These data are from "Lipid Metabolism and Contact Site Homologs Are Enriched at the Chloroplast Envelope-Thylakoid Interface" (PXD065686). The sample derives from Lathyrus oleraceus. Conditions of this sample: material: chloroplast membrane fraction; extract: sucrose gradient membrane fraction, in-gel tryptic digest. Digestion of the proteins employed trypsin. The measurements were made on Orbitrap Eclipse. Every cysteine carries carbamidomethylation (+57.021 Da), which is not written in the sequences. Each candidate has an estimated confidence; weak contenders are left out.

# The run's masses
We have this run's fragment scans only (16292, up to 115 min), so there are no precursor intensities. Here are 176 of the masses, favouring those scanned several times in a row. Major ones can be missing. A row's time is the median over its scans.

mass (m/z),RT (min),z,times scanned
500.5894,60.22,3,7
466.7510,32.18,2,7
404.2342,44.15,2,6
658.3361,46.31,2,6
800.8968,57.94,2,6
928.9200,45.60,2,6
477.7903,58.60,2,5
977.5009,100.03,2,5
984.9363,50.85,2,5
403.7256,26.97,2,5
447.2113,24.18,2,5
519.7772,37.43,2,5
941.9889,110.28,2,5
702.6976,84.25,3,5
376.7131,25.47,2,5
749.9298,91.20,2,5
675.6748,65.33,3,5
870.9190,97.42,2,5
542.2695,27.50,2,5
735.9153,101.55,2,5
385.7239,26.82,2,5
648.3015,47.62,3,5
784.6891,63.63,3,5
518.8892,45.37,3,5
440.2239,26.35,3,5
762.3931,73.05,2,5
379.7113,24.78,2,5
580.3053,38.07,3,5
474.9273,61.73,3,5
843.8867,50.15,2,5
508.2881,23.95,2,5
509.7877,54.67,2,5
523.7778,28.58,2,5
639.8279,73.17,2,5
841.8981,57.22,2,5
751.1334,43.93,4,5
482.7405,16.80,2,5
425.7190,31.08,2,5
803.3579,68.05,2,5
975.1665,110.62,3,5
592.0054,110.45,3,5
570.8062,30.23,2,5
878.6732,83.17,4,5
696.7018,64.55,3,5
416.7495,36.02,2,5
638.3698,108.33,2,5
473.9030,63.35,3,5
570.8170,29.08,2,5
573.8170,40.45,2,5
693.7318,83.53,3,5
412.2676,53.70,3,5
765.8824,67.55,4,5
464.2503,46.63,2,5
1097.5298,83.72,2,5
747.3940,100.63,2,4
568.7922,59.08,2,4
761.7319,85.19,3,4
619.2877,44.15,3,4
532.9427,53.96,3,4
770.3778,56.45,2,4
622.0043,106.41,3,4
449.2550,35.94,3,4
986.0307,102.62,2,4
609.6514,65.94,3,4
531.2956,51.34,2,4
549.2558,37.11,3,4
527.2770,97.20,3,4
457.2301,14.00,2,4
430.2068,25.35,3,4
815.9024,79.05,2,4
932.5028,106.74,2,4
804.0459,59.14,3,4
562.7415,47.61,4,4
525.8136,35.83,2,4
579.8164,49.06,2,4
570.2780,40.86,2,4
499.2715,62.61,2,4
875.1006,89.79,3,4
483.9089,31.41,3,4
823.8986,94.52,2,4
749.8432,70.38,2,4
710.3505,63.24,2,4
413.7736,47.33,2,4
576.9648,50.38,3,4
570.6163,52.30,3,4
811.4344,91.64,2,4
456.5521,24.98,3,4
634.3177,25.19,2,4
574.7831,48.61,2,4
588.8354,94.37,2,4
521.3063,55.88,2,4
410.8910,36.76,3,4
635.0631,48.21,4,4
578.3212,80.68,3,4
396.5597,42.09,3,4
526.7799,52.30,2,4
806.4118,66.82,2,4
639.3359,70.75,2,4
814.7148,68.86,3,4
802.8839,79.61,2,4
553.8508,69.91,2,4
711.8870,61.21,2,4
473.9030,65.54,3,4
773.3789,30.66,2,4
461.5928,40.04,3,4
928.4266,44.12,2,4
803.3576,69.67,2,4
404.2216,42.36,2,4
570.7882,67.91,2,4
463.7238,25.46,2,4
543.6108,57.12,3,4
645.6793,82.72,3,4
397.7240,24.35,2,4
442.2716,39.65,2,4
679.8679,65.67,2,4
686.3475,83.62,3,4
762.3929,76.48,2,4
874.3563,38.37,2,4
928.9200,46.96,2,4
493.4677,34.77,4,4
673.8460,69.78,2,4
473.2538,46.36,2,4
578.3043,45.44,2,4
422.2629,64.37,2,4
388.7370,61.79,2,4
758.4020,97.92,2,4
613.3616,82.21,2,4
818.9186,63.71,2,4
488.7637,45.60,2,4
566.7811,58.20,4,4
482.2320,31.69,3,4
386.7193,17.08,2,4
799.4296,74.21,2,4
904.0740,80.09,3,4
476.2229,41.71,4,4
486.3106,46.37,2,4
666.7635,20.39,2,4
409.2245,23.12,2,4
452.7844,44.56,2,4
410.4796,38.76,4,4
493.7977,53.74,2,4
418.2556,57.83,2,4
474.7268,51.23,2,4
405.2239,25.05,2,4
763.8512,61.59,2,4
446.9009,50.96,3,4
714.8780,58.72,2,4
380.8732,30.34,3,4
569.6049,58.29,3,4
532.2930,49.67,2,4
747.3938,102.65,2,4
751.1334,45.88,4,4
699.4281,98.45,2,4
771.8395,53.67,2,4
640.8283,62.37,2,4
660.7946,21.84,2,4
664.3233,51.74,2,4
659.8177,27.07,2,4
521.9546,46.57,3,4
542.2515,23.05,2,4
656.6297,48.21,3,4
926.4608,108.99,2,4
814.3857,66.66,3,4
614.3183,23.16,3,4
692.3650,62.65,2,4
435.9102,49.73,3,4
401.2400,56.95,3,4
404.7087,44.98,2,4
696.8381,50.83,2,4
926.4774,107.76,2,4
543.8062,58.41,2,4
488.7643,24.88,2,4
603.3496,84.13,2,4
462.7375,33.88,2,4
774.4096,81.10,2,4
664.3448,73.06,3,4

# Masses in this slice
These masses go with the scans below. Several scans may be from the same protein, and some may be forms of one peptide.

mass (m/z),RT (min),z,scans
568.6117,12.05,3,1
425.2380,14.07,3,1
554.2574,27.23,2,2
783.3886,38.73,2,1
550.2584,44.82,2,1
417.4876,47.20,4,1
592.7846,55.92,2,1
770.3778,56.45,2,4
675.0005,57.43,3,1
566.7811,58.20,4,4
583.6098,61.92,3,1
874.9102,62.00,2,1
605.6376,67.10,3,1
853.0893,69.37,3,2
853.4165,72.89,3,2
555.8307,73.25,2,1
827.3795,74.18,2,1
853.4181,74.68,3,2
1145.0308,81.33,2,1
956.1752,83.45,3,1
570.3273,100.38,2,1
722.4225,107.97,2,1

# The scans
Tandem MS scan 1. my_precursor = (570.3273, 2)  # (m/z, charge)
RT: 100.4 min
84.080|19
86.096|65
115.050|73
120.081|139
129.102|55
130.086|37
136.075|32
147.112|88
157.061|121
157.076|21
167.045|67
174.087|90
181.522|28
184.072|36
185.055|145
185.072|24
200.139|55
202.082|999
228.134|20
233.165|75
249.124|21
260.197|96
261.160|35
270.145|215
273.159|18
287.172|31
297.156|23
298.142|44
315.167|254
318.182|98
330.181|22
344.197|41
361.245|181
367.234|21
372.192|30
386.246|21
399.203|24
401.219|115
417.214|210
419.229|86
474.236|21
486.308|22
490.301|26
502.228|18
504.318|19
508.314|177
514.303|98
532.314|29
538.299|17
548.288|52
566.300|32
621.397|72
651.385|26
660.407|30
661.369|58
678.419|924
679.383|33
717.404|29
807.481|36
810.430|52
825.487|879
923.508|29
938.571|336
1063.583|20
Peak labels: [(147.112, "y1"), (260.197, "y2"), (361.245, "y3"), (508.314, "y4"), (621.397, "y5"), (678.419, "y6"), (825.487, "y7"), (938.571, "y8"), (202.082, "b2"), (315.167, "b3"), (129.102, "y1-H2O"), (130.086, "y1-NH3"), (490.301, "y4-H2O"), (660.407, "y6-H2O"), (807.481, "y7-H2O"), (184.072, "b2-H2O"), (185.055, "b2-NH3"), (297.156, "b3-H2O"), (298.142, "b3-NH3"), (502.228, "b5-NH3"), (174.087, "a2"), (287.172, "a3"), (200.139, "internal-NL-CO"), (228.134, "internal-NL"), (233.165, "internal-LF-CO"), (249.124, "internal-FT"), (261.160, "internal-LF"), (318.182, "internal-LFG"), (419.229, "internal-GLFT"), (84.080, "immonium K-NH3"), (86.096, "immonium L/I"), (120.081, "immonium F")]
Top candidate: SNLFGLFTLK - very high, 99%
Source protein: Uncharacterized protein (KIW84_024188, A0A9D5B7F3)

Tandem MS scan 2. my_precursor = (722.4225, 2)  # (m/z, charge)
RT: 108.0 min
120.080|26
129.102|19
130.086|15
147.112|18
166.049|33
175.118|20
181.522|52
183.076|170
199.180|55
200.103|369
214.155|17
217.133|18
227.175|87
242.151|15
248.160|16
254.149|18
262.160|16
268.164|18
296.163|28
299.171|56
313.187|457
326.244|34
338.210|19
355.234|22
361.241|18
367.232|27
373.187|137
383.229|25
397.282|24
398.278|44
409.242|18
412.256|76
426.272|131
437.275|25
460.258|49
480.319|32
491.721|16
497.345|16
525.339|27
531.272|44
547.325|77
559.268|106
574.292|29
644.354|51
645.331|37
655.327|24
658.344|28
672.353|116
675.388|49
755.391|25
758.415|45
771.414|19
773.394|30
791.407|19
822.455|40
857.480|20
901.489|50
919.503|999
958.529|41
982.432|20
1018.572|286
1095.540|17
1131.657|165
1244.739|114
Peak labels: [(147.112, "y1"), (248.160, "y2"), (361.241, "y3"), (547.325, "y4"), (675.388, "y5"), (822.455, "y6"), (919.503, "y7"), (460.258, "y7(2+)"), (1018.572, "y8"), (1131.657, "y9"), (1244.739, "y10"), (200.103, "b2"), (313.187, "b3"), (426.272, "b4"), (525.339, "b5"), (129.102, "y1-H2O"), (130.086, "y1-NH3"), (901.489, "y7-H2O"), (183.076, "b2-NH3"), (296.163, "b3-NH3"), (409.242, "b4-NH3"), (398.278, "a4"), (497.345, "a5"), (199.180, "internal-LL-CO"), (214.155, "internal-QL-CO"), (227.175, "internal-LL"), (242.151, "internal-QL"), (326.244, "internal-LLV"), (355.234, "internal-QLL"), (373.187, "internal-PFQ"), (559.268, "internal-PFQW"), (672.353, "internal-PFQWL"), (773.394, "internal-PFQWLT"), (120.080, "immonium F")]
Top candidate: AQLLVPFQWLTK - very high, 99%
Source protein: Sulfoquinovosyl transferase sqd2 (KIW84_076735, A0A9D4VZ11)
Looks chimeric with: HLSDPFGNNLLTVIAGNVER/3 at m/z 722.72, with y1 175.118, y5 574.292, y6 645.331, y7 758.415, y8 857.480, y9 958.529, b9 982.432

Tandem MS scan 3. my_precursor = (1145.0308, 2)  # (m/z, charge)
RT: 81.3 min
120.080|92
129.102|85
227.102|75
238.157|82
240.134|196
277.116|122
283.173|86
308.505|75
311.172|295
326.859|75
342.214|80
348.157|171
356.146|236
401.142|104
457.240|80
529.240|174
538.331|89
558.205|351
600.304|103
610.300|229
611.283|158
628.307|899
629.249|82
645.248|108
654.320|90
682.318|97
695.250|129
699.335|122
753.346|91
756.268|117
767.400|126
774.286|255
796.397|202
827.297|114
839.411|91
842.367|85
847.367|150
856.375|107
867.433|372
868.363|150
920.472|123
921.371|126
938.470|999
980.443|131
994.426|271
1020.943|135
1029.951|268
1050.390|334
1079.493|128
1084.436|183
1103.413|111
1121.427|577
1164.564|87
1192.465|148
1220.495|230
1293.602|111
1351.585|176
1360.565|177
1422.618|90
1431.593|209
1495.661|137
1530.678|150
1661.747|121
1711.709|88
Peak labels: [(1351.585, "y12"), (1422.618, "y13"), (1661.747, "y16"), (401.142, "b4"), (529.240, "b5"), (628.307, "b6"), (796.397, "b8"), (867.433, "b9"), (938.470, "b10"), (1164.564, "b12"), (1293.602, "b13"), (1495.661, "b15"), (1711.709, "b17"), (856.375, "b17(2+)"), (994.426, "b19(2+)"), (1029.951, "b20(2+)"), (1079.493, "b21(2+)"), (610.300, "b6-H2O"), (611.283, "b6-NH3"), (920.472, "b10-H2O"), (682.318, "b14-NH3(2+)"), (847.367, "b17-H2O(2+)"), (1020.943, "b20-H2O(2+)"), (227.102, "internal-PE"), (240.134, "internal-PAA"), (277.116, "internal-EF"), (311.172, "internal-PAAA"), (342.214, "internal-NKV"), (348.157, "internal-FEA"), (356.146, "internal-PEE"), (558.205, "internal-PEESD"), (120.080, "immonium F")]
Top candidate: GN(deam)NNKVPAAAPEESDSEFEAVI - very low, 35%; or GNN(deam)NKVPAAAPEESDSEFEAVI - very low, 30%; or GNNN(deam)KVPAAAPEESDSEFEAVI - very low, 30%
The peaks do not settle the modification site.
Source protein: Uncharacterized protein (KIW84_040770, A0A9D5AKI6)

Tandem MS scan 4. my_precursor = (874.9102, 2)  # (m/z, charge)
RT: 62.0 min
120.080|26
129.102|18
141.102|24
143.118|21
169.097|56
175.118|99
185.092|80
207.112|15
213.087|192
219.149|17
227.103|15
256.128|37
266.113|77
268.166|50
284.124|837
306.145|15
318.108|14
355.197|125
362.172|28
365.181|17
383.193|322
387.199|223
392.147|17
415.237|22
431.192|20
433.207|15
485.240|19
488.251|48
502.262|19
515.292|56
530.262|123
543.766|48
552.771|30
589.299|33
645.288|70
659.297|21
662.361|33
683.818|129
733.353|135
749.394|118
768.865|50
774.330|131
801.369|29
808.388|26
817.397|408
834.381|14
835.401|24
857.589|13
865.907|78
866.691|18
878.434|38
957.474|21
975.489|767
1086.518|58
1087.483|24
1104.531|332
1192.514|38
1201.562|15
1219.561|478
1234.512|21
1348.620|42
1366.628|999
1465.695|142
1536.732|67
Peak labels: [(175.118, "y1"), (387.199, "y3"), (515.292, "y4"), (662.361, "y5"), (749.394, "y6"), (878.434, "y7"), (975.489, "y8"), (488.251, "y8(2+)"), (1104.531, "y9"), (552.771, "y9(2+)"), (1219.561, "y10"), (1366.628, "y11"), (683.818, "y11(2+)"), (1465.695, "y12"), (733.353, "y12(2+)"), (1536.732, "y13"), (768.865, "y13(2+)"), (817.397, "y14(2+)"), (213.087, "b2"), (284.124, "b3"), (383.193, "b4"), (530.262, "b5"), (645.288, "b6"), (774.330, "b7"), (957.474, "y8-H2O"), (1086.518, "y9-H2O"), (543.766, "y9-H2O(2+)"), (1348.620, "y11-H2O"), (808.388, "y14-H2O(2+)"), (266.113, "b3-H2O"), (365.181, "b4-H2O"), (185.092, "a2"), (256.128, "a3"), (355.197, "a4"), (865.907, "prec-H2O(2+)"), (141.102, "internal-PA-CO"), (169.097, "internal-PA"), (227.103, "internal-EP"), (268.166, "internal-PAV"), (362.172, "internal-VFD"), (392.147, "internal-FDE"), (415.237, "internal-PAVF"), (433.207, "internal-AVFD"), (589.299, "internal-PESFK"), (120.080, "immonium F")]
Top candidate: DPAVFDEPESFKPDR - very high, 99%
Source protein: Uncharacterized protein (KIW84_057316, A0A9D5ANP0)

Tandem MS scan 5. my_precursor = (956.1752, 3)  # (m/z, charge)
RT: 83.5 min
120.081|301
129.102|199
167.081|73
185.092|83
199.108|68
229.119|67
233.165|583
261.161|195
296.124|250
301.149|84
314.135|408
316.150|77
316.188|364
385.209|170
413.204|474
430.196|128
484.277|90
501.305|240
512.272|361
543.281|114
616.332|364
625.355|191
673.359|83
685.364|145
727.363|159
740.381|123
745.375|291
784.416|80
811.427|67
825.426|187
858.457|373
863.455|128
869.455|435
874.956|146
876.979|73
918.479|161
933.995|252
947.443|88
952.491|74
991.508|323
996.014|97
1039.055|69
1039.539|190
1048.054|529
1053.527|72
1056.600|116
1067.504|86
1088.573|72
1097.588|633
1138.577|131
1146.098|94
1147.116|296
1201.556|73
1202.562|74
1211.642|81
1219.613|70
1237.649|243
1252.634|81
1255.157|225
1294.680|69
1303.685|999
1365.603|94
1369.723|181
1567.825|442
Peak labels: [(316.188, "y3"), (501.305, "y5"), (616.332, "y6"), (745.375, "y7"), (858.457, "y8"), (1056.600, "y10"), (1369.723, "y13"), (685.364, "y13(2+)"), (1567.825, "y15"), (784.416, "y15(2+)"), (876.979, "y17(2+)"), (933.995, "y18(2+)"), (991.508, "y19(2+)"), (1048.054, "y20(2+)"), (1097.588, "y21(2+)"), (1147.116, "y22(2+)"), (1211.642, "y23(2+)"), (1255.157, "y24(2+)"), (1303.685, "y25(2+)"), (869.455, "y25(3+)"), (918.479, "y26(3+)"), (261.161, "b2"), (673.359, "b6"), (484.277, "y5-NH3"), (727.363, "y7-H2O"), (1039.055, "y20-H2O(2+)"), (1039.539, "y20-NH3(2+)"), (1088.573, "y21-H2O(2+)"), (1294.680, "y25-H2O(2+)"), (233.165, "a2"), (167.081, "internal-PS-H2O"), (185.092, "internal-PS"), (199.108, "internal-PT"), (229.119, "internal-EV"), (296.124, "internal-PSE-H2O"), (301.149, "internal-N(deam)GK"), (314.135, "internal-PSE"), (316.150, "internal-SEV"), (413.204, "internal-PSEV"), (430.196, "internal-EN(deam)GK"), (512.272, "internal-PSEVV"), (625.355, "internal-PSEVVI"), (120.081, "immonium F")]
Top candidate: IFPSEVVIDNGKPTPSEVVIEN(deam)GKPTV - very high, 99%
Source protein: Sulfoquinovosyl transferase sqd2 (KIW84_076735, A0A9D4VZ11)

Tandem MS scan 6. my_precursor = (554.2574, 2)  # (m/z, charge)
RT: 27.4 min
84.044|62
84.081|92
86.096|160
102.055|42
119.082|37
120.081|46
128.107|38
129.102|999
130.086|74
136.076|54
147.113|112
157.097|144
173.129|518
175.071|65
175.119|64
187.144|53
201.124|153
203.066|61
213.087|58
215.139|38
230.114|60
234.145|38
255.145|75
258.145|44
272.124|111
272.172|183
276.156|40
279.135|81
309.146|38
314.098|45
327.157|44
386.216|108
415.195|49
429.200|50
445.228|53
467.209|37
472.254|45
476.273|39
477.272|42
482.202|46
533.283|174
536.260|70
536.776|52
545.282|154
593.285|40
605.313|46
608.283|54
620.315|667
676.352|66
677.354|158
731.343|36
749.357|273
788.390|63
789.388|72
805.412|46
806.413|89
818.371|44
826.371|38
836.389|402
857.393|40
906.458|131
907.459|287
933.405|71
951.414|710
Peak labels: [(175.119, "y1"), (272.172, "y2"), (386.216, "y3"), (533.283, "y4"), (620.315, "y5"), (749.357, "y6"), (836.389, "y7"), (951.414, "y8"), (157.097, "b2"), (272.124, "b3"), (255.145, "y2-NH3"), (731.343, "y6-H2O"), (467.209, "y8-H2O(2+)"), (129.102, "a2"), (175.071, "internal-DS-CO"), (203.066, "internal-DS"), (84.044, "immonium E-H2O"), (102.055, "immonium E"), (120.081, "immonium F")]
Top candidate: GVDSESFNPR - very high, 99%
Source protein: Sulfoquinovosyl transferase sqd2 (KIW84_076735, A0A9D4VZ11)

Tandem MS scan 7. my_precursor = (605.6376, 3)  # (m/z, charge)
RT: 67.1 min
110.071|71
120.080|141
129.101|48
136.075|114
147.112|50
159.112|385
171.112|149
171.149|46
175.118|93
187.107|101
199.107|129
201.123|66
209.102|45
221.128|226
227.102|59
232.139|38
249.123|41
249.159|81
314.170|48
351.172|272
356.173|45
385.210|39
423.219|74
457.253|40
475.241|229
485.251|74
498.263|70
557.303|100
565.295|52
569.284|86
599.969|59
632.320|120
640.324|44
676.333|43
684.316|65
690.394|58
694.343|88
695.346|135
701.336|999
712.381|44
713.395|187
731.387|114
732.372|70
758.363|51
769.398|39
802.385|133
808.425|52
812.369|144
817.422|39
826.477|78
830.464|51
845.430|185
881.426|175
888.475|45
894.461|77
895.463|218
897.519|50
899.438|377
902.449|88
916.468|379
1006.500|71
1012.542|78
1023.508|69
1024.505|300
Peak labels: [(175.118, "y1"), (475.241, "y3"), (701.336, "y5"), (351.172, "y5(2+)"), (802.385, "y6"), (899.438, "y7"), (485.251, "b4"), (632.320, "b5"), (731.387, "b6"), (845.430, "b7"), (423.219, "b7(2+)"), (916.468, "b8"), (684.316, "y5-NH3"), (881.426, "y7-H2O"), (498.263, "b9-H2O(2+)"), (249.159, "a2"), (457.253, "a4"), (888.475, "a8"), (171.112, "internal-PT-CO"), (199.107, "internal-PT"), (209.102, "internal-AH"), (227.102, "internal-PE"), (356.173, "internal-AHF"), (110.071, "immonium H"), (120.080, "immonium F"), (136.075, "immonium Y")]
Top candidate: LYAHFVNAPTPEWNR - very high, 99%
Source protein: PsbP C-terminal domain-containing protein (KIW84_055748, A0A9D5AK63)

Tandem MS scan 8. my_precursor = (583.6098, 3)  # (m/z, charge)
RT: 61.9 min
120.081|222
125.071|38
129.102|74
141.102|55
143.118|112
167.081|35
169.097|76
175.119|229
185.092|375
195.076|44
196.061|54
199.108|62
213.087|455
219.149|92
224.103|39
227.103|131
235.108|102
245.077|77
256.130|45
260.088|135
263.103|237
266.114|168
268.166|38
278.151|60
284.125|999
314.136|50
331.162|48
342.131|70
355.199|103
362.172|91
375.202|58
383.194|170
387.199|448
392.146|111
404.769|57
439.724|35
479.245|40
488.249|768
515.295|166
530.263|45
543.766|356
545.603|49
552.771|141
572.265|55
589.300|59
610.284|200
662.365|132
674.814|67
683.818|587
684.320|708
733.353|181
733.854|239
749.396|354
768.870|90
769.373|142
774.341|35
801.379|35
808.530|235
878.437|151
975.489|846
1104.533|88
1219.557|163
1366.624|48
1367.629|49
The same neutral mass as scan 4, in a different charge state and at about the same time. The peaks in common include that scan's y8(2+), y9, y9(2+), y10, y11, y11(2+), y12(2+) and y13(2+).
Peak labels: [(175.119, "y1"), (387.199, "y3"), (515.295, "y4"), (662.365, "y5"), (749.396, "y6"), (375.202, "y6(2+)"), (878.437, "y7"), (439.724, "y7(2+)"), (975.489, "y8"), (488.249, "y8(2+)"), (1104.533, "y9"), (552.771, "y9(2+)"), (1219.557, "y10"), (610.284, "y10(2+)"), (1366.624, "y11"), (683.818, "y11(2+)"), (733.353, "y12(2+)"), (768.870, "y13(2+)"), (213.087, "b2"), (284.125, "b3"), (383.194, "b4"), (530.263, "b5"), (479.245, "y8-H2O(2+)"), (543.766, "y9-H2O(2+)"), (674.814, "y11-H2O(2+)"), (195.076, "b2-H2O"), (266.114, "b3-H2O"), (185.092, "a2"), (256.130, "a3"), (355.199, "a4"), (141.102, "internal-PA-CO"), (169.097, "internal-PA"), (199.108, "internal-EP-CO"), (227.103, "internal-EP"), (235.108, "internal-SF"), (245.077, "internal-DE"), (263.103, "internal-FD"), (268.166, "internal-PAV"), (314.136, "internal-PES"), (342.131, "internal-DEP"), (362.172, "internal-VFD"), (392.146, "internal-FDE"), (589.300, "internal-PESFK"), (120.081, "immonium F"), (684.320, "y11(2+) isotope"), (733.854, "y12(2+) isotope"), (769.373, "y13(2+) isotope"), (1367.629, "y11 isotope")]
Top candidate: DPAVFDEPESFKPDR - very high, 99%
Source protein: Uncharacterized protein (KIW84_057316, A0A9D5ANP0)

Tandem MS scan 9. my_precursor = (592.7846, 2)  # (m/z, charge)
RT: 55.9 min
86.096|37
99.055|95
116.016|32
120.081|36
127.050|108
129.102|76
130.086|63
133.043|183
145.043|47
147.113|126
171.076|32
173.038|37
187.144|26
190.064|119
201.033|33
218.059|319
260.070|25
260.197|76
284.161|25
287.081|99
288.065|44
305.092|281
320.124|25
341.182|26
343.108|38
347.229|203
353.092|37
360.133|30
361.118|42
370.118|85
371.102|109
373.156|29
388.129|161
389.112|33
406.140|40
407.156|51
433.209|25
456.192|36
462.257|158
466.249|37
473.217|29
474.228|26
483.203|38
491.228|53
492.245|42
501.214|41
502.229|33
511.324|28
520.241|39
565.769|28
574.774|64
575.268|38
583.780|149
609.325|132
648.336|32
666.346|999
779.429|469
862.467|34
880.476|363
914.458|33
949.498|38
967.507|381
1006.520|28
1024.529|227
Peak labels: [(147.113, "y1"), (260.197, "y2"), (347.229, "y3"), (462.257, "y4"), (609.325, "y5"), (666.346, "y6"), (779.429, "y7"), (880.476, "y8"), (967.507, "y9"), (1024.529, "y10"), (218.059, "b2"), (305.092, "b3"), (406.140, "b4"), (129.102, "y1-H2O"), (130.086, "y1-NH3"), (648.336, "y6-H2O"), (862.467, "y8-H2O"), (949.498, "y9-H2O"), (1006.520, "y10-H2O"), (287.081, "b3-H2O"), (388.129, "b4-H2O"), (501.214, "b5-H2O"), (133.043, "a1"), (190.064, "a2"), (583.780, "prec-H2O(2+)"), (320.124, "internal-GFD"), (407.156, "internal-GFDS"), (433.209, "internal-LGFD"), (86.096, "immonium L/I"), (120.081, "immonium F")]
Top candidate: CGSTLGFDSLK - very high, 99%
Source protein: Uncharacterized protein (KIW84_057316, A0A9D5ANP0)

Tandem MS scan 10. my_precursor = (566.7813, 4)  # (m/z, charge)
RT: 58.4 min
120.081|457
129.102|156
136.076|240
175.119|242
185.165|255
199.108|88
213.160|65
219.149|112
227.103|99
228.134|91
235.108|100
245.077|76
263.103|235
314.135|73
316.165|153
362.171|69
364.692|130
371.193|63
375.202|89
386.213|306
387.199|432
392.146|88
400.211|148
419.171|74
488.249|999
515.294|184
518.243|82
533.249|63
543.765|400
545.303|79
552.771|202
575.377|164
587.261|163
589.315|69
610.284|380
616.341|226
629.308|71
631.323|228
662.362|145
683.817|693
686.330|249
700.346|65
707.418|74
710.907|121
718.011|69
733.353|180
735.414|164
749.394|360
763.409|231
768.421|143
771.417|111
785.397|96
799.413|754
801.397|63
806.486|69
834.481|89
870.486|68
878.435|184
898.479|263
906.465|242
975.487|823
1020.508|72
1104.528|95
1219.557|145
Relative to scan 8, the neutral mass is about 515.29 Da heavier. Recurring here: that scan's y8, y8(2+), y9, y9(2+), y10, y10(2+), y11(2+) and y12(2+). Shifted by that mass: scan 8's b3 to 799.413 (b7 here), b4 to 898.479 (b8 here).
Peak labels: [(175.119, "y1"), (387.199, "y3"), (515.294, "y4"), (662.362, "y5"), (749.394, "y6"), (375.202, "y6(2+)"), (878.435, "y7"), (975.487, "y8"), (488.249, "y8(2+)"), (1104.528, "y9"), (552.771, "y9(2+)"), (1219.557, "y10"), (610.284, "y10(2+)"), (683.817, "y11(2+)"), (733.353, "y12(2+)"), (213.160, "b2"), (631.323, "b5"), (316.165, "b5(2+)"), (364.692, "b6(2+)"), (799.413, "b7"), (400.211, "b7(2+)"), (898.479, "b8"), (543.765, "y9-H2O(2+)"), (735.414, "b7-CH4SO"), (834.481, "b8-CH4SO"), (185.165, "a2"), (771.417, "a7"), (870.486, "a8"), (199.108, "internal-EP-CO"), (227.103, "internal-EP"), (235.108, "internal-SF"), (245.077, "internal-DE"), (263.103, "internal-FD"), (314.135, "internal-PES"), (362.171, "internal-VFD"), (392.146, "internal-FDE"), (419.171, "internal-M(ox)RD"), (120.081, "immonium F")]
Top candidate: LVM(ox)RDPAVFDEPESFKPDR - very high, 99%
Source protein: Uncharacterized protein (KIW84_057316, A0A9D5ANP0)

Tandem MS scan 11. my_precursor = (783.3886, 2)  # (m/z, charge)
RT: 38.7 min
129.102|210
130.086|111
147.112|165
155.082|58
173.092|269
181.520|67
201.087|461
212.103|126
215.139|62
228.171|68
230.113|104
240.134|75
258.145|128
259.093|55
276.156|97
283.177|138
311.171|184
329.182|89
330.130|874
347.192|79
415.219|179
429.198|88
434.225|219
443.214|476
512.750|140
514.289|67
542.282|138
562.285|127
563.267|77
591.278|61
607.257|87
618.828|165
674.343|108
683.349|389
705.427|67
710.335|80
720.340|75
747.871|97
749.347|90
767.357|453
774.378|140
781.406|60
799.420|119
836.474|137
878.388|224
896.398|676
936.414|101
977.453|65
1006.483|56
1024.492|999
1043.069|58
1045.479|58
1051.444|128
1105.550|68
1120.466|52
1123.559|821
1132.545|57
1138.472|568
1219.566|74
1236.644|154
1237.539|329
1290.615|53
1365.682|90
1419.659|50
Peak labels: [(147.112, "y1"), (276.156, "y2"), (347.192, "y3"), (434.225, "y4"), (563.267, "y5"), (710.335, "y6"), (767.357, "y7"), (896.398, "y8"), (1024.492, "y9"), (512.750, "y9(2+)"), (1123.559, "y10"), (562.285, "y10(2+)"), (1236.644, "y11"), (618.828, "y11(2+)"), (1365.682, "y12"), (683.349, "y12(2+)"), (747.871, "y13(2+)"), (201.087, "b2"), (330.130, "b3"), (443.214, "b4"), (542.282, "b5"), (799.420, "b7"), (1132.545, "b10"), (1290.615, "b12"), (1419.659, "b13"), (129.102, "y1-H2O"), (130.086, "y1-NH3"), (258.145, "y2-H2O"), (329.182, "y3-H2O"), (749.347, "y7-H2O"), (878.388, "y8-H2O"), (1006.483, "y9-H2O"), (1105.550, "y10-H2O"), (674.343, "y12-H2O(2+)"), (781.406, "b7-H2O"), (173.092, "a2"), (415.219, "a4"), (514.289, "a5"), (774.378, "prec-H2O(2+)"), (228.171, "internal-VK"), (259.093, "internal-EE")]
Top candidate: AEEIVKEGFESAEK - very high, 99%
Source protein: Synechocystis YCF37 (KIW84_024807, A0A9D5BD31)

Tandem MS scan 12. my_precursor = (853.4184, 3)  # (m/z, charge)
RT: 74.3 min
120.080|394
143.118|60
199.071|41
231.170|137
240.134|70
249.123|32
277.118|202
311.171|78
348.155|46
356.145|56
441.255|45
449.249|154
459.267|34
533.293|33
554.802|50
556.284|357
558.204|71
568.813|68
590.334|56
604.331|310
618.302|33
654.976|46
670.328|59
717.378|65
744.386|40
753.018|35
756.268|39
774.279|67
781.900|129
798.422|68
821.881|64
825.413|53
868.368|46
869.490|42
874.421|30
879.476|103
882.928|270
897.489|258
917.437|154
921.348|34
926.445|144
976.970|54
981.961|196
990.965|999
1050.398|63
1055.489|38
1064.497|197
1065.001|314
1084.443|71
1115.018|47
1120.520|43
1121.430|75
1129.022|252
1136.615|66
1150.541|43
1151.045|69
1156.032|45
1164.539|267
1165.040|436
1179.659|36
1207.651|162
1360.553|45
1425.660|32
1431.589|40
Peak labels: [(231.170, "y2"), (441.255, "b4"), (556.284, "b5"), (670.328, "b6"), (798.422, "b7"), (897.489, "b8"), (449.249, "b8(2+)"), (533.293, "b10(2+)"), (1136.615, "b11"), (568.813, "b11(2+)"), (1207.651, "b12"), (604.331, "b12(2+)"), (717.378, "b14(2+)"), (781.900, "b15(2+)"), (825.413, "b16(2+)"), (882.928, "b17(2+)"), (926.445, "b18(2+)"), (990.965, "b19(2+)"), (1064.497, "b20(2+)"), (1129.022, "b21(2+)"), (1164.539, "b22(2+)"), (879.476, "b8-H2O"), (874.421, "b17-NH3(2+)"), (917.437, "b18-H2O(2+)"), (981.961, "b19-H2O(2+)"), (1055.489, "b20-H2O(2+)"), (1156.032, "b22-NH3(2+)"), (869.490, "a8"), (1179.659, "a12"), (240.134, "internal-PAA"), (249.123, "internal-EF-CO"), (277.118, "internal-EF"), (311.171, "internal-PAAA"), (348.155, "internal-FEA"), (356.145, "internal-PEE"), (558.204, "internal-PEESD"), (120.080, "immonium F"), (1065.001, "b20(2+) isotope"), (1165.040, "b22(2+) isotope")]
Top candidate: LRGNN(deam)NKVPAAAPEESDSEFEAVI - high, 85%; or LRGNNN(deam)KVPAAAPEESDSEFEAVI - very low, 10%
The peaks do not settle the modification site.
Source protein: Uncharacterized protein (KIW84_040770, A0A9D5AKI6)

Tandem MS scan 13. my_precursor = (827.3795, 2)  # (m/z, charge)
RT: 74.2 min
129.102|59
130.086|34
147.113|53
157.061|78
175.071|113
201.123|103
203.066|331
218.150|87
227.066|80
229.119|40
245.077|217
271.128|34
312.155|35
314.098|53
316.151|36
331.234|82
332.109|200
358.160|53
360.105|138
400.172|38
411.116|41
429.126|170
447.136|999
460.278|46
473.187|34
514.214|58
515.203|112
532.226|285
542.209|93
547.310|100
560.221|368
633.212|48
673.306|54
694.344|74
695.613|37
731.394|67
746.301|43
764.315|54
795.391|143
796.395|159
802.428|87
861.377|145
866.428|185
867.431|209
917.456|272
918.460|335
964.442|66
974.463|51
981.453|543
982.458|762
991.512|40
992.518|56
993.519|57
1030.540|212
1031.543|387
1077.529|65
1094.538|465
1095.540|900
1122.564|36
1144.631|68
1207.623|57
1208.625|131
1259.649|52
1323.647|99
Peak labels: [(147.113, "y1"), (218.150, "y2"), (331.234, "y3"), (460.278, "y4"), (547.310, "y5"), (694.344, "y6"), (795.391, "y7"), (866.428, "y8"), (981.453, "y9"), (1094.538, "y10"), (1207.623, "y11"), (203.066, "b2"), (332.109, "b3"), (447.136, "b4"), (560.221, "b5"), (673.306, "b6"), (129.102, "y1-H2O"), (130.086, "y1-NH3"), (201.123, "y2-NH3"), (731.394, "y7-CH4SO"), (802.428, "y8-CH4SO"), (917.456, "y9-CH4SO"), (1030.540, "y10-CH4SO"), (314.098, "b3-H2O"), (429.126, "b4-H2O"), (542.209, "b5-H2O"), (175.071, "a2"), (532.226, "a5"), (227.066, "internal-DE-H2O"), (229.119, "internal-DI"), (245.077, "internal-DE"), (358.160, "internal-EDI"), (360.105, "internal-DED"), (473.187, "internal-DEDI")]
Top candidate: SDEDIIDATM(ox)SELAK - very high, 99%
Source protein: Phytoene dehydrogenase (KIW84_052927, A0A9D4WQ12)

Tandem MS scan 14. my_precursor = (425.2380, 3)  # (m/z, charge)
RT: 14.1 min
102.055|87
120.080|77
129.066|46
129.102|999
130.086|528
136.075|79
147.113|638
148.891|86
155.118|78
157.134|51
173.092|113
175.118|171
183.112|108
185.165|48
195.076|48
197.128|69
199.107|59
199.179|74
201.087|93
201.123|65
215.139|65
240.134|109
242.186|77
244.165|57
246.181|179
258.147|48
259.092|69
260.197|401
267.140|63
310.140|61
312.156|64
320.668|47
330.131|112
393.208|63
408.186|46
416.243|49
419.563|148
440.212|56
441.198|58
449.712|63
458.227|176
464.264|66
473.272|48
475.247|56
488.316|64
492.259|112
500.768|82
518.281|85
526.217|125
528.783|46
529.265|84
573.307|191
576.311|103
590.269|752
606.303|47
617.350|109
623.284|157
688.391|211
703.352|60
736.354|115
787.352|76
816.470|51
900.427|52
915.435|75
Peak labels: [(147.113, "y1"), (246.181, "y2"), (488.316, "y4"), (617.350, "y5"), (688.391, "y6"), (816.470, "y7"), (473.272, "y8(2+)"), (573.307, "y10(2+)"), (458.227, "b4"), (915.435, "b8"), (129.102, "y1-H2O"), (130.086, "y1-NH3"), (464.264, "y8-H2O(2+)"), (528.783, "y9-H2O(2+)"), (529.265, "y9-NH3(2+)"), (183.112, "b2-NH3"), (312.156, "b3-NH3"), (440.212, "b4-H2O"), (441.198, "b4-NH3"), (320.668, "b6-NH3(2+)"), (449.712, "b8-NH3(2+)"), (419.563, "prec-NH3(3+)"), (330.131, "internal-AEE"), (102.055, "immonium E")]
Top candidate: KAEEKAEEIVK - very high, 99%
Source protein: Synechocystis YCF37 (KIW84_024807, A0A9D5BD31)

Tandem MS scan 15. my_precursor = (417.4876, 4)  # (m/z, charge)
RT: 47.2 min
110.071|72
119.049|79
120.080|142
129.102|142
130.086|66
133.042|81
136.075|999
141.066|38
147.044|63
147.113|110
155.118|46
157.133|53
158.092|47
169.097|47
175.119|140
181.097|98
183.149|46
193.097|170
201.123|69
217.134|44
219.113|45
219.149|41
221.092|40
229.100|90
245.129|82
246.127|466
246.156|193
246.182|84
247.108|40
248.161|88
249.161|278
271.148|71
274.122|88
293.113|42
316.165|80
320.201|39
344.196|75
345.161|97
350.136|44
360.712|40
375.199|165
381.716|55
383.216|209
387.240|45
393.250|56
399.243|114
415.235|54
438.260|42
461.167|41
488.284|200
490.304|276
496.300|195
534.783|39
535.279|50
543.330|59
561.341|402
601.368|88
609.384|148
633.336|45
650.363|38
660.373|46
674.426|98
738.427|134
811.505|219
Peak labels: [(175.119, "y1"), (246.156, "y2"), (375.199, "y3"), (488.284, "y4"), (601.368, "y5"), (811.505, "y7"), (660.373, "y12(2+)"), (158.092, "y1-NH3"), (249.161, "a2"), (320.201, "a3"), (110.071, "immonium H"), (136.075, "immonium Y")]
Top candidate: YLADAGHKPILLEAR - very high, 99%
Source protein: Phytoene dehydrogenase (KIW84_052927, A0A9D4WQ12)

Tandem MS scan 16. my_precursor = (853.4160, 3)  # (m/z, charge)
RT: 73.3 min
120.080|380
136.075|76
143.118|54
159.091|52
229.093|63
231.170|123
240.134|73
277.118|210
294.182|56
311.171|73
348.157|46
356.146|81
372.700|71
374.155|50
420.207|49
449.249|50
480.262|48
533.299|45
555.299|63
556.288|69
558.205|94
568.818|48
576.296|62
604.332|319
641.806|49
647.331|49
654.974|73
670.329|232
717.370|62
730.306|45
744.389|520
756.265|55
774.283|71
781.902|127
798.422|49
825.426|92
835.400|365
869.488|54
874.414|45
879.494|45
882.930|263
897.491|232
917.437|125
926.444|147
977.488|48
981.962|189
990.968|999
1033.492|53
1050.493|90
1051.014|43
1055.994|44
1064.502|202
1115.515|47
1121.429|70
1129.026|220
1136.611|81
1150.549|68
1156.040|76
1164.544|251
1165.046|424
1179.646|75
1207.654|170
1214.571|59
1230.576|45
Peak labels: [(231.170, "y2"), (555.299, "b5"), (670.329, "b6"), (798.422, "b7"), (897.491, "b8"), (449.249, "b8(2+)"), (533.299, "b10(2+)"), (1136.611, "b11"), (568.818, "b11(2+)"), (1207.654, "b12"), (604.332, "b12(2+)"), (717.370, "b14(2+)"), (781.902, "b15(2+)"), (825.426, "b16(2+)"), (882.930, "b17(2+)"), (926.444, "b18(2+)"), (990.968, "b19(2+)"), (1064.502, "b20(2+)"), (1129.026, "b21(2+)"), (1164.544, "b22(2+)"), (1050.493, "y20-H2O(2+)"), (1214.571, "y23-NH3(2+)"), (874.414, "b17-NH3(2+)"), (917.437, "b18-H2O(2+)"), (981.962, "b19-H2O(2+)"), (1055.994, "b20-NH3(2+)"), (1156.040, "b22-NH3(2+)"), (229.093, "internal-NN"), (240.134, "internal-PAA"), (277.118, "internal-EF"), (311.171, "internal-PAAA"), (348.157, "internal-FEA"), (356.146, "internal-PEE"), (558.205, "internal-PEESD"), (120.080, "immonium F"), (1165.046, "b22(2+) isotope")]
Top candidate: LRGNNN(deam)KVPAAAPEESDSEFEAVI - low, 40%; or LRGNN(deam)NKVPAAAPEESDSEFEAVI - very low, 30%; or LRGN(deam)NNKVPAAAPEESDSEFEAVI - very low, 25%
The peaks do not settle the modification site.
Source protein: Uncharacterized protein (KIW84_040770, A0A9D5AKI6)

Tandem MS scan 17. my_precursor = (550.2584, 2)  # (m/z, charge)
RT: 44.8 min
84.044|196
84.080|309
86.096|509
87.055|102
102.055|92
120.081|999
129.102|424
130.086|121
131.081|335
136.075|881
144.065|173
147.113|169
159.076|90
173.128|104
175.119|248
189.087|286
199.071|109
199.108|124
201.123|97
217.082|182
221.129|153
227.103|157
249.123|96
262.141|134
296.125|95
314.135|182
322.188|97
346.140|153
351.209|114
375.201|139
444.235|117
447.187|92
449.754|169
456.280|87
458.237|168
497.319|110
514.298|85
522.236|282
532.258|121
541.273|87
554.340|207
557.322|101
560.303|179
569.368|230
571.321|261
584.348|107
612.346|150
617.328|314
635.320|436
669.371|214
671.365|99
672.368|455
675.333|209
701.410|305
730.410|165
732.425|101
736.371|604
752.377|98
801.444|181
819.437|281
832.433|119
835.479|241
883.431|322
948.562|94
Peak labels: [(175.119, "y1"), (375.201, "y3"), (522.236, "y4"), (635.320, "y5"), (736.371, "y6"), (883.431, "y7"), (217.082, "b2"), (458.237, "y4-CH4SO"), (571.321, "y5-CH4SO"), (672.368, "y6-CH4SO"), (819.437, "y7-CH4SO"), (199.071, "b2-H2O"), (346.140, "b3-H2O"), (447.187, "b4-H2O"), (189.087, "a2"), (84.044, "immonium E-H2O"), (86.096, "immonium L/I"), (102.055, "immonium E"), (120.081, "immonium F")]
Top candidate: DTFTLM(ox)AER - very high, 99%
Source protein: Pentatricopeptide repeat-containing protein (KIW84_066295, A0A9D5A8F1)
Looks chimeric with: TPLRPGGGVIFGPKPR/3 at m/z 550.33, with b2 199.108, y4 497.319, y5 554.340, y6 701.410, b9 835.479, b10 948.562

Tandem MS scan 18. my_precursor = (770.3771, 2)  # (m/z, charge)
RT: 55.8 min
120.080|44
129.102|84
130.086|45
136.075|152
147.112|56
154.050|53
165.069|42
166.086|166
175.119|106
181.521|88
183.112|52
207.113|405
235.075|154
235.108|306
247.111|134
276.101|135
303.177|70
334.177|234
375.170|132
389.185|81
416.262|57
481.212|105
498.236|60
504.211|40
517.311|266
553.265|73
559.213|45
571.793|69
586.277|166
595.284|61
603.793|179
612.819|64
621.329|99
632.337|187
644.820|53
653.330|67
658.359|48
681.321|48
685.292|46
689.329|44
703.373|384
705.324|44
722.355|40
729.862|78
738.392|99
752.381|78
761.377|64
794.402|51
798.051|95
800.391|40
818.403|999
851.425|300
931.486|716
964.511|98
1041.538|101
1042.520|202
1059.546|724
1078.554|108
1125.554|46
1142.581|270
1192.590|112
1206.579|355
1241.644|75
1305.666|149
Peak labels: [(175.119, "y1"), (303.177, "y2"), (416.262, "y3"), (517.311, "y4"), (632.337, "y5"), (703.373, "y6"), (818.403, "y7"), (931.486, "y8"), (1059.546, "y9"), (1206.579, "y10"), (603.793, "y10(2+)"), (653.330, "y11(2+)"), (235.108, "b2"), (334.177, "b3"), (481.212, "b4"), (722.355, "b6"), (800.391, "y7-H2O"), (1041.538, "y9-H2O"), (1042.520, "y9-NH3"), (1142.581, "y10-CH4SO"), (571.793, "y10-CH4SO(2+)"), (595.284, "y10-NH3(2+)"), (1241.644, "y11-CH4SO"), (621.329, "y11-CH4SO(2+)"), (644.820, "y11-NH3(2+)"), (658.359, "b6-CH4SO"), (705.324, "b6-NH3"), (207.113, "a2"), (761.377, "prec-H2O(2+)"), (247.111, "internal-VM(ox)"), (276.101, "internal-M(ox)Q"), (375.170, "internal-VM(ox)Q"), (389.185, "internal-M(ox)QL"), (504.211, "internal-M(ox)QLD"), (136.075, "immonium Y")]
Top candidate: AYVM(ox)QLDADTLQR - very high, 99%
Source protein: Uncharacterized protein (KIW84_024060, A0A9D5BBX0)
Looks chimeric with: SM(ox)LNNLGLQNYEK/2 at m/z 770.38, with y1 147.112, b2 235.075, y4 553.265, y5 681.321, b6 689.329, y6 794.402, y7 851.425, y8 964.511, y9 1078.554, y10 1192.590

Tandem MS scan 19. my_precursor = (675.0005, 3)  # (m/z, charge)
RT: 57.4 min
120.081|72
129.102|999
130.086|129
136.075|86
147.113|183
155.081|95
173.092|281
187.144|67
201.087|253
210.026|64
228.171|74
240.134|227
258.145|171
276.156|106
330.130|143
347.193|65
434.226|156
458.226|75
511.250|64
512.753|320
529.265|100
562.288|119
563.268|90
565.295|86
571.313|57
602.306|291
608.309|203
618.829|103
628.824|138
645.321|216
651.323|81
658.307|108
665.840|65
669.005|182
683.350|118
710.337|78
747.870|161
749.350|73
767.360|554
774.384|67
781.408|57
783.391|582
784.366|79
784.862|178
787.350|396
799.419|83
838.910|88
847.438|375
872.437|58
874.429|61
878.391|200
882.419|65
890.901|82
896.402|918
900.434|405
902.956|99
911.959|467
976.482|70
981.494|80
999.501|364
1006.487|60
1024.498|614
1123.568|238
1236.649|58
Against scan 11, this peptide measures about 457.22 Da heavier. The peaks in common include scan 11's y9, y9(2+), y10, y10(2+), y11, y11(2+), y12(2+) and y13(2+). Shifted by that mass: that scan's b4 to 900.434 (b8 here), b5 to 999.501 (b9 here).
Peak labels: [(147.113, "y1"), (276.156, "y2"), (347.193, "y3"), (434.226, "y4"), (563.268, "y5"), (710.337, "y6"), (767.360, "y7"), (896.402, "y8"), (1024.498, "y9"), (512.753, "y9(2+)"), (1123.568, "y10"), (562.288, "y10(2+)"), (1236.649, "y11"), (618.829, "y11(2+)"), (683.350, "y12(2+)"), (747.870, "y13(2+)"), (783.391, "y14(2+)"), (847.438, "y15(2+)"), (565.295, "y15(3+)"), (911.959, "y16(2+)"), (608.309, "y16(3+)"), (976.482, "y17(2+)"), (651.323, "y17(3+)"), (201.087, "b2"), (330.130, "b3"), (458.226, "b4"), (529.265, "b5"), (658.307, "b6"), (787.350, "b7"), (900.434, "b8"), (999.501, "b9"), (628.824, "b11(2+)"), (838.910, "b15(2+)"), (874.429, "b16(2+)"), (129.102, "y1-H2O"), (130.086, "y1-NH3"), (258.145, "y2-H2O"), (749.350, "y7-H2O"), (878.391, "y8-H2O"), (1006.487, "y9-H2O"), (774.384, "y14-H2O(2+)"), (902.956, "y16-H2O(2+)"), (511.250, "b5-H2O"), (882.419, "b8-H2O"), (981.494, "b9-H2O"), (173.092, "a2"), (872.437, "a8"), (669.005, "prec-H2O(3+)"), (228.171, "internal-VK"), (120.081, "immonium F")]
Top candidate: AEEKAEEIVKEGFESAEK - very high, 99%
Source protein: Synechocystis YCF37 (KIW84_024807, A0A9D5BD31)

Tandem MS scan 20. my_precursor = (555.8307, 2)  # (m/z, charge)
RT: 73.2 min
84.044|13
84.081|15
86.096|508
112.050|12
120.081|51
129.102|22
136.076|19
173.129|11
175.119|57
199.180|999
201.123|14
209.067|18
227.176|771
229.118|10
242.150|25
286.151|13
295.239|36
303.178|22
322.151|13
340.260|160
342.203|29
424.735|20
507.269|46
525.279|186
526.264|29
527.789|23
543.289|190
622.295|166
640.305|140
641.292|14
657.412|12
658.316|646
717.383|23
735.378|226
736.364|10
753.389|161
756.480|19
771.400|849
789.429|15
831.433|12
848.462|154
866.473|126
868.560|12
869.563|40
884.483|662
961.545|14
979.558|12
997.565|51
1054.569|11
Peak labels: [(175.119, "y1"), (303.178, "y2"), (658.316, "y5"), (771.400, "y6"), (884.483, "y7"), (997.565, "y8"), (227.176, "b2"), (340.260, "b3"), (286.151, "y2-NH3"), (640.305, "y5-H2O"), (641.292, "y5-NH3"), (753.389, "y6-H2O"), (866.473, "y7-H2O"), (979.558, "y8-H2O"), (199.180, "a2"), (84.044, "immonium E-H2O"), (86.096, "immonium L/I")]
Top candidate: ILIIPEQ(deam)QR - moderate, 70%

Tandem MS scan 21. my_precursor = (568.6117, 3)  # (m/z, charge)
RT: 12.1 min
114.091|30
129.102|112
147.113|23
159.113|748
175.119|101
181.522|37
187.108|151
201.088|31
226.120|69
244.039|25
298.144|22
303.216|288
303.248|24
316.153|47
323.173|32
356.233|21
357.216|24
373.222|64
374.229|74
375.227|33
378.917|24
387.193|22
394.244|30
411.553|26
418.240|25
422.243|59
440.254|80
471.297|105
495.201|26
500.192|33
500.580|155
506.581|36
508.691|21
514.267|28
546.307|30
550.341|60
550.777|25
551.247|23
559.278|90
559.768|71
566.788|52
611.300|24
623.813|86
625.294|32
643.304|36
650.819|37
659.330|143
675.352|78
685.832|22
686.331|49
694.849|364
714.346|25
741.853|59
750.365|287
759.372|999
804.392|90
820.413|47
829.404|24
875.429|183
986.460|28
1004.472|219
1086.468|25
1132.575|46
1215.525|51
Peak labels: [(175.119, "y1"), (303.216, "y2"), (418.240, "y3"), (546.307, "y4"), (675.352, "y5"), (804.392, "y6"), (875.429, "y7"), (1004.472, "y8"), (1132.575, "y9"), (566.788, "y9(2+)"), (623.813, "y10(2+)"), (659.330, "y11(2+)"), (694.849, "y12(2+)"), (759.372, "y13(2+)"), (506.581, "y13(3+)"), (187.108, "b2"), (316.153, "b3"), (387.193, "b4"), (829.404, "b8"), (986.460, "y8-H2O"), (650.819, "y11-NH3(2+)"), (685.832, "y12-H2O(2+)"), (686.331, "y12-NH3(2+)"), (750.365, "y13-H2O(2+)"), (298.144, "b3-H2O"), (159.113, "a2"), (201.088, "internal-EA")]
Top candidate: SVEAANKEAEEQDKR - very high, 99%
Source protein: Uncharacterized protein (KIW84_032151, A0A9D5B1U6)

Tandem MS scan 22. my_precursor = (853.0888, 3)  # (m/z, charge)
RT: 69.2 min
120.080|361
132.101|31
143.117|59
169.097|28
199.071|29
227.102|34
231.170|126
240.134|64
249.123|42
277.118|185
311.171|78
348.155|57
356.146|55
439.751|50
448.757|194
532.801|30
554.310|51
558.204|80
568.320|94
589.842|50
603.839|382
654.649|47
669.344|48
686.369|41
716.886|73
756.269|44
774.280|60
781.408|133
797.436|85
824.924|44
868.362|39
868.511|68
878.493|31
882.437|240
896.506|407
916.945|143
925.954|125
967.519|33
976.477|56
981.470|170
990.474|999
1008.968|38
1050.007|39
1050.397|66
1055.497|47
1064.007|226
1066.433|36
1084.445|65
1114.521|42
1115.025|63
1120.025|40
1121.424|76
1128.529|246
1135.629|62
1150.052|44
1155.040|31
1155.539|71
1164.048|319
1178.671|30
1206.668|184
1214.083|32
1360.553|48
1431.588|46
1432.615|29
Against scan 12, the neutral mass is about 0.99 Da lighter. The peaks in common include that scan's y2. Shifted by that mass, divided by the ion's charge: that scan's b6 to 669.344, b7 to 797.436, b8 to 896.506, b8(2+) to 448.757, b10(2+) to 532.801.
Peak labels: [(132.101, "y1"), (231.170, "y2"), (669.344, "b6"), (797.436, "b7"), (896.506, "b8"), (448.757, "b8(2+)"), (532.801, "b10(2+)"), (1135.629, "b11"), (568.320, "b11(2+)"), (1206.668, "b12"), (603.839, "b12(2+)"), (716.886, "b14(2+)"), (781.408, "b15(2+)"), (824.924, "b16(2+)"), (882.437, "b17(2+)"), (925.954, "b18(2+)"), (990.474, "b19(2+)"), (1064.007, "b20(2+)"), (1128.529, "b21(2+)"), (1164.048, "b22(2+)"), (1050.007, "y20-H2O(2+)"), (1214.083, "y23-NH3(2+)"), (878.493, "b8-H2O"), (439.751, "b8-H2O(2+)"), (916.945, "b18-H2O(2+)"), (981.470, "b19-H2O(2+)"), (1055.497, "b20-NH3(2+)"), (1120.025, "b21-NH3(2+)"), (1155.040, "b22-H2O(2+)"), (1155.539, "b22-NH3(2+)"), (868.511, "a8"), (1178.671, "a12"), (169.097, "internal-PA"), (227.102, "internal-PE"), (240.134, "internal-PAA"), (249.123, "internal-EF-CO"), (277.118, "internal-EF"), (311.171, "internal-PAAA"), (348.155, "internal-FEA"), (356.146, "internal-PEE"), (558.204, "internal-PEESD"), (120.080, "immonium F")]
Top candidate: LRGNNNKVPAAAPEESDSEFEAVI - very high, 99%
Source protein: Uncharacterized protein (KIW84_040770, A0A9D5AKI6)

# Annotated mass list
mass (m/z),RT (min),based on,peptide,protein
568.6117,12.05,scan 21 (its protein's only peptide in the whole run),SVEAANKEAEEQDKR,Uncharacterized protein (A0A9D5B1U6) (rests on one peptide)
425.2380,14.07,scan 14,KAEEKAEEIVK,Synechocystis YCF37 (A0A9D5BD31)
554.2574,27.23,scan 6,GVDSESFNPR,Sulfoquinovosyl transferase sqd2 (A0A9D4VZ11)
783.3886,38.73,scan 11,AEEIVKEGFESAEK,Synechocystis YCF37 (A0A9D5BD31)
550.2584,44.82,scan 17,DTFTLM(ox)AER,Pentatricopeptide repeat-containing protein (A0A9D5A8F1)
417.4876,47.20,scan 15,YLADAGHKPILLEAR,Phytoene dehydrogenase (A0A9D4WQ12)
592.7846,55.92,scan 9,CGSTLGFDSLK,Uncharacterized protein (A0A9D5ANP0)
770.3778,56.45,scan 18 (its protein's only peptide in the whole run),AYVM(ox)QLDADTLQR,Uncharacterized protein (A0A9D5BBX0) (rests on one peptide)
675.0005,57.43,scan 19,AEEKAEEIVKEGFESAEK,Synechocystis YCF37 (A0A9D5BD31)
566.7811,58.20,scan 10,LVM(ox)RDPAVFDEPESFKPDR,Uncharacterized protein (A0A9D5ANP0)
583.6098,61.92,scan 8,DPAVFDEPESFKPDR,Uncharacterized protein (A0A9D5ANP0)
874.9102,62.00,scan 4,DPAVFDEPESFKPDR,Uncharacterized protein (A0A9D5ANP0)
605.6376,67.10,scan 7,LYAHFVNAPTPEWNR,PsbP C-terminal domain-containing protein (A0A9D5AK63)
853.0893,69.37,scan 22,LRGNNNKVPAAAPEESDSEFEAVI,Uncharacterized protein (A0A9D5AKI6)
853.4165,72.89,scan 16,LRGNNN(deam)KVPAAAPEESDSEFEAVI (site uncertain),Uncharacterized protein (A0A9D5AKI6)
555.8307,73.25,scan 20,ILIIPEQ(deam)QR (uncertain),-
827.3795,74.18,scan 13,SDEDIIDATM(ox)SELAK,Phytoene dehydrogenase (A0A9D4WQ12)
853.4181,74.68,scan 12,LRGNN(deam)NKVPAAAPEESDSEFEAVI (site uncertain),Uncharacterized protein (A0A9D5AKI6)
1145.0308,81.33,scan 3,GN(deam)NNKVPAAAPEESDSEFEAVI (site uncertain),Uncharacterized protein (A0A9D5AKI6)
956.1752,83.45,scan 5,IFPSEVVIDNGKPTPSEVVIEN(deam)GKPTV,Sulfoquinovosyl transferase sqd2 (A0A9D4VZ11)
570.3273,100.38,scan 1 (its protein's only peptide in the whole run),SNLFGLFTLK,Uncharacterized protein (A0A9D5B7F3) (rests on one peptide)
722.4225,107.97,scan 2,AQLLVPFQWLTK,Sulfoquinovosyl transferase sqd2 (A0A9D4VZ11)

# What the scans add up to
- Scans 2, 5 and 6: 3 peptides of Sulfoquinovosyl transferase sqd2 (KIW84_076735, A0A9D4VZ11). These scans cover residues 294-303, 501-512 and 514-540 of its 540 residues.
- Scans 3, 12, 16 and 22: 2 peptides of Uncharacterized protein (KIW84_040770, A0A9D5AKI6). These scans cover residues 133-156 of its 156 residues.
- Scans 4, 8, 9 and 10: 3 peptides of Uncharacterized protein (KIW84_057316, A0A9D5ANP0). These scans cover residues 343-353 and 406-424 of its 493 residues.
- Scans 11, 14 and 19: 3 peptides of Synechocystis YCF37 (KIW84_024807, A0A9D5BD31). These scans cover residues 79-97 of its 161 residues.
- Scans 13 and 15: 2 peptides of Phytoene dehydrogenase (KIW84_052927, A0A9D4WQ12). These scans cover residues 128-142 and 470-484 of its 582 residues.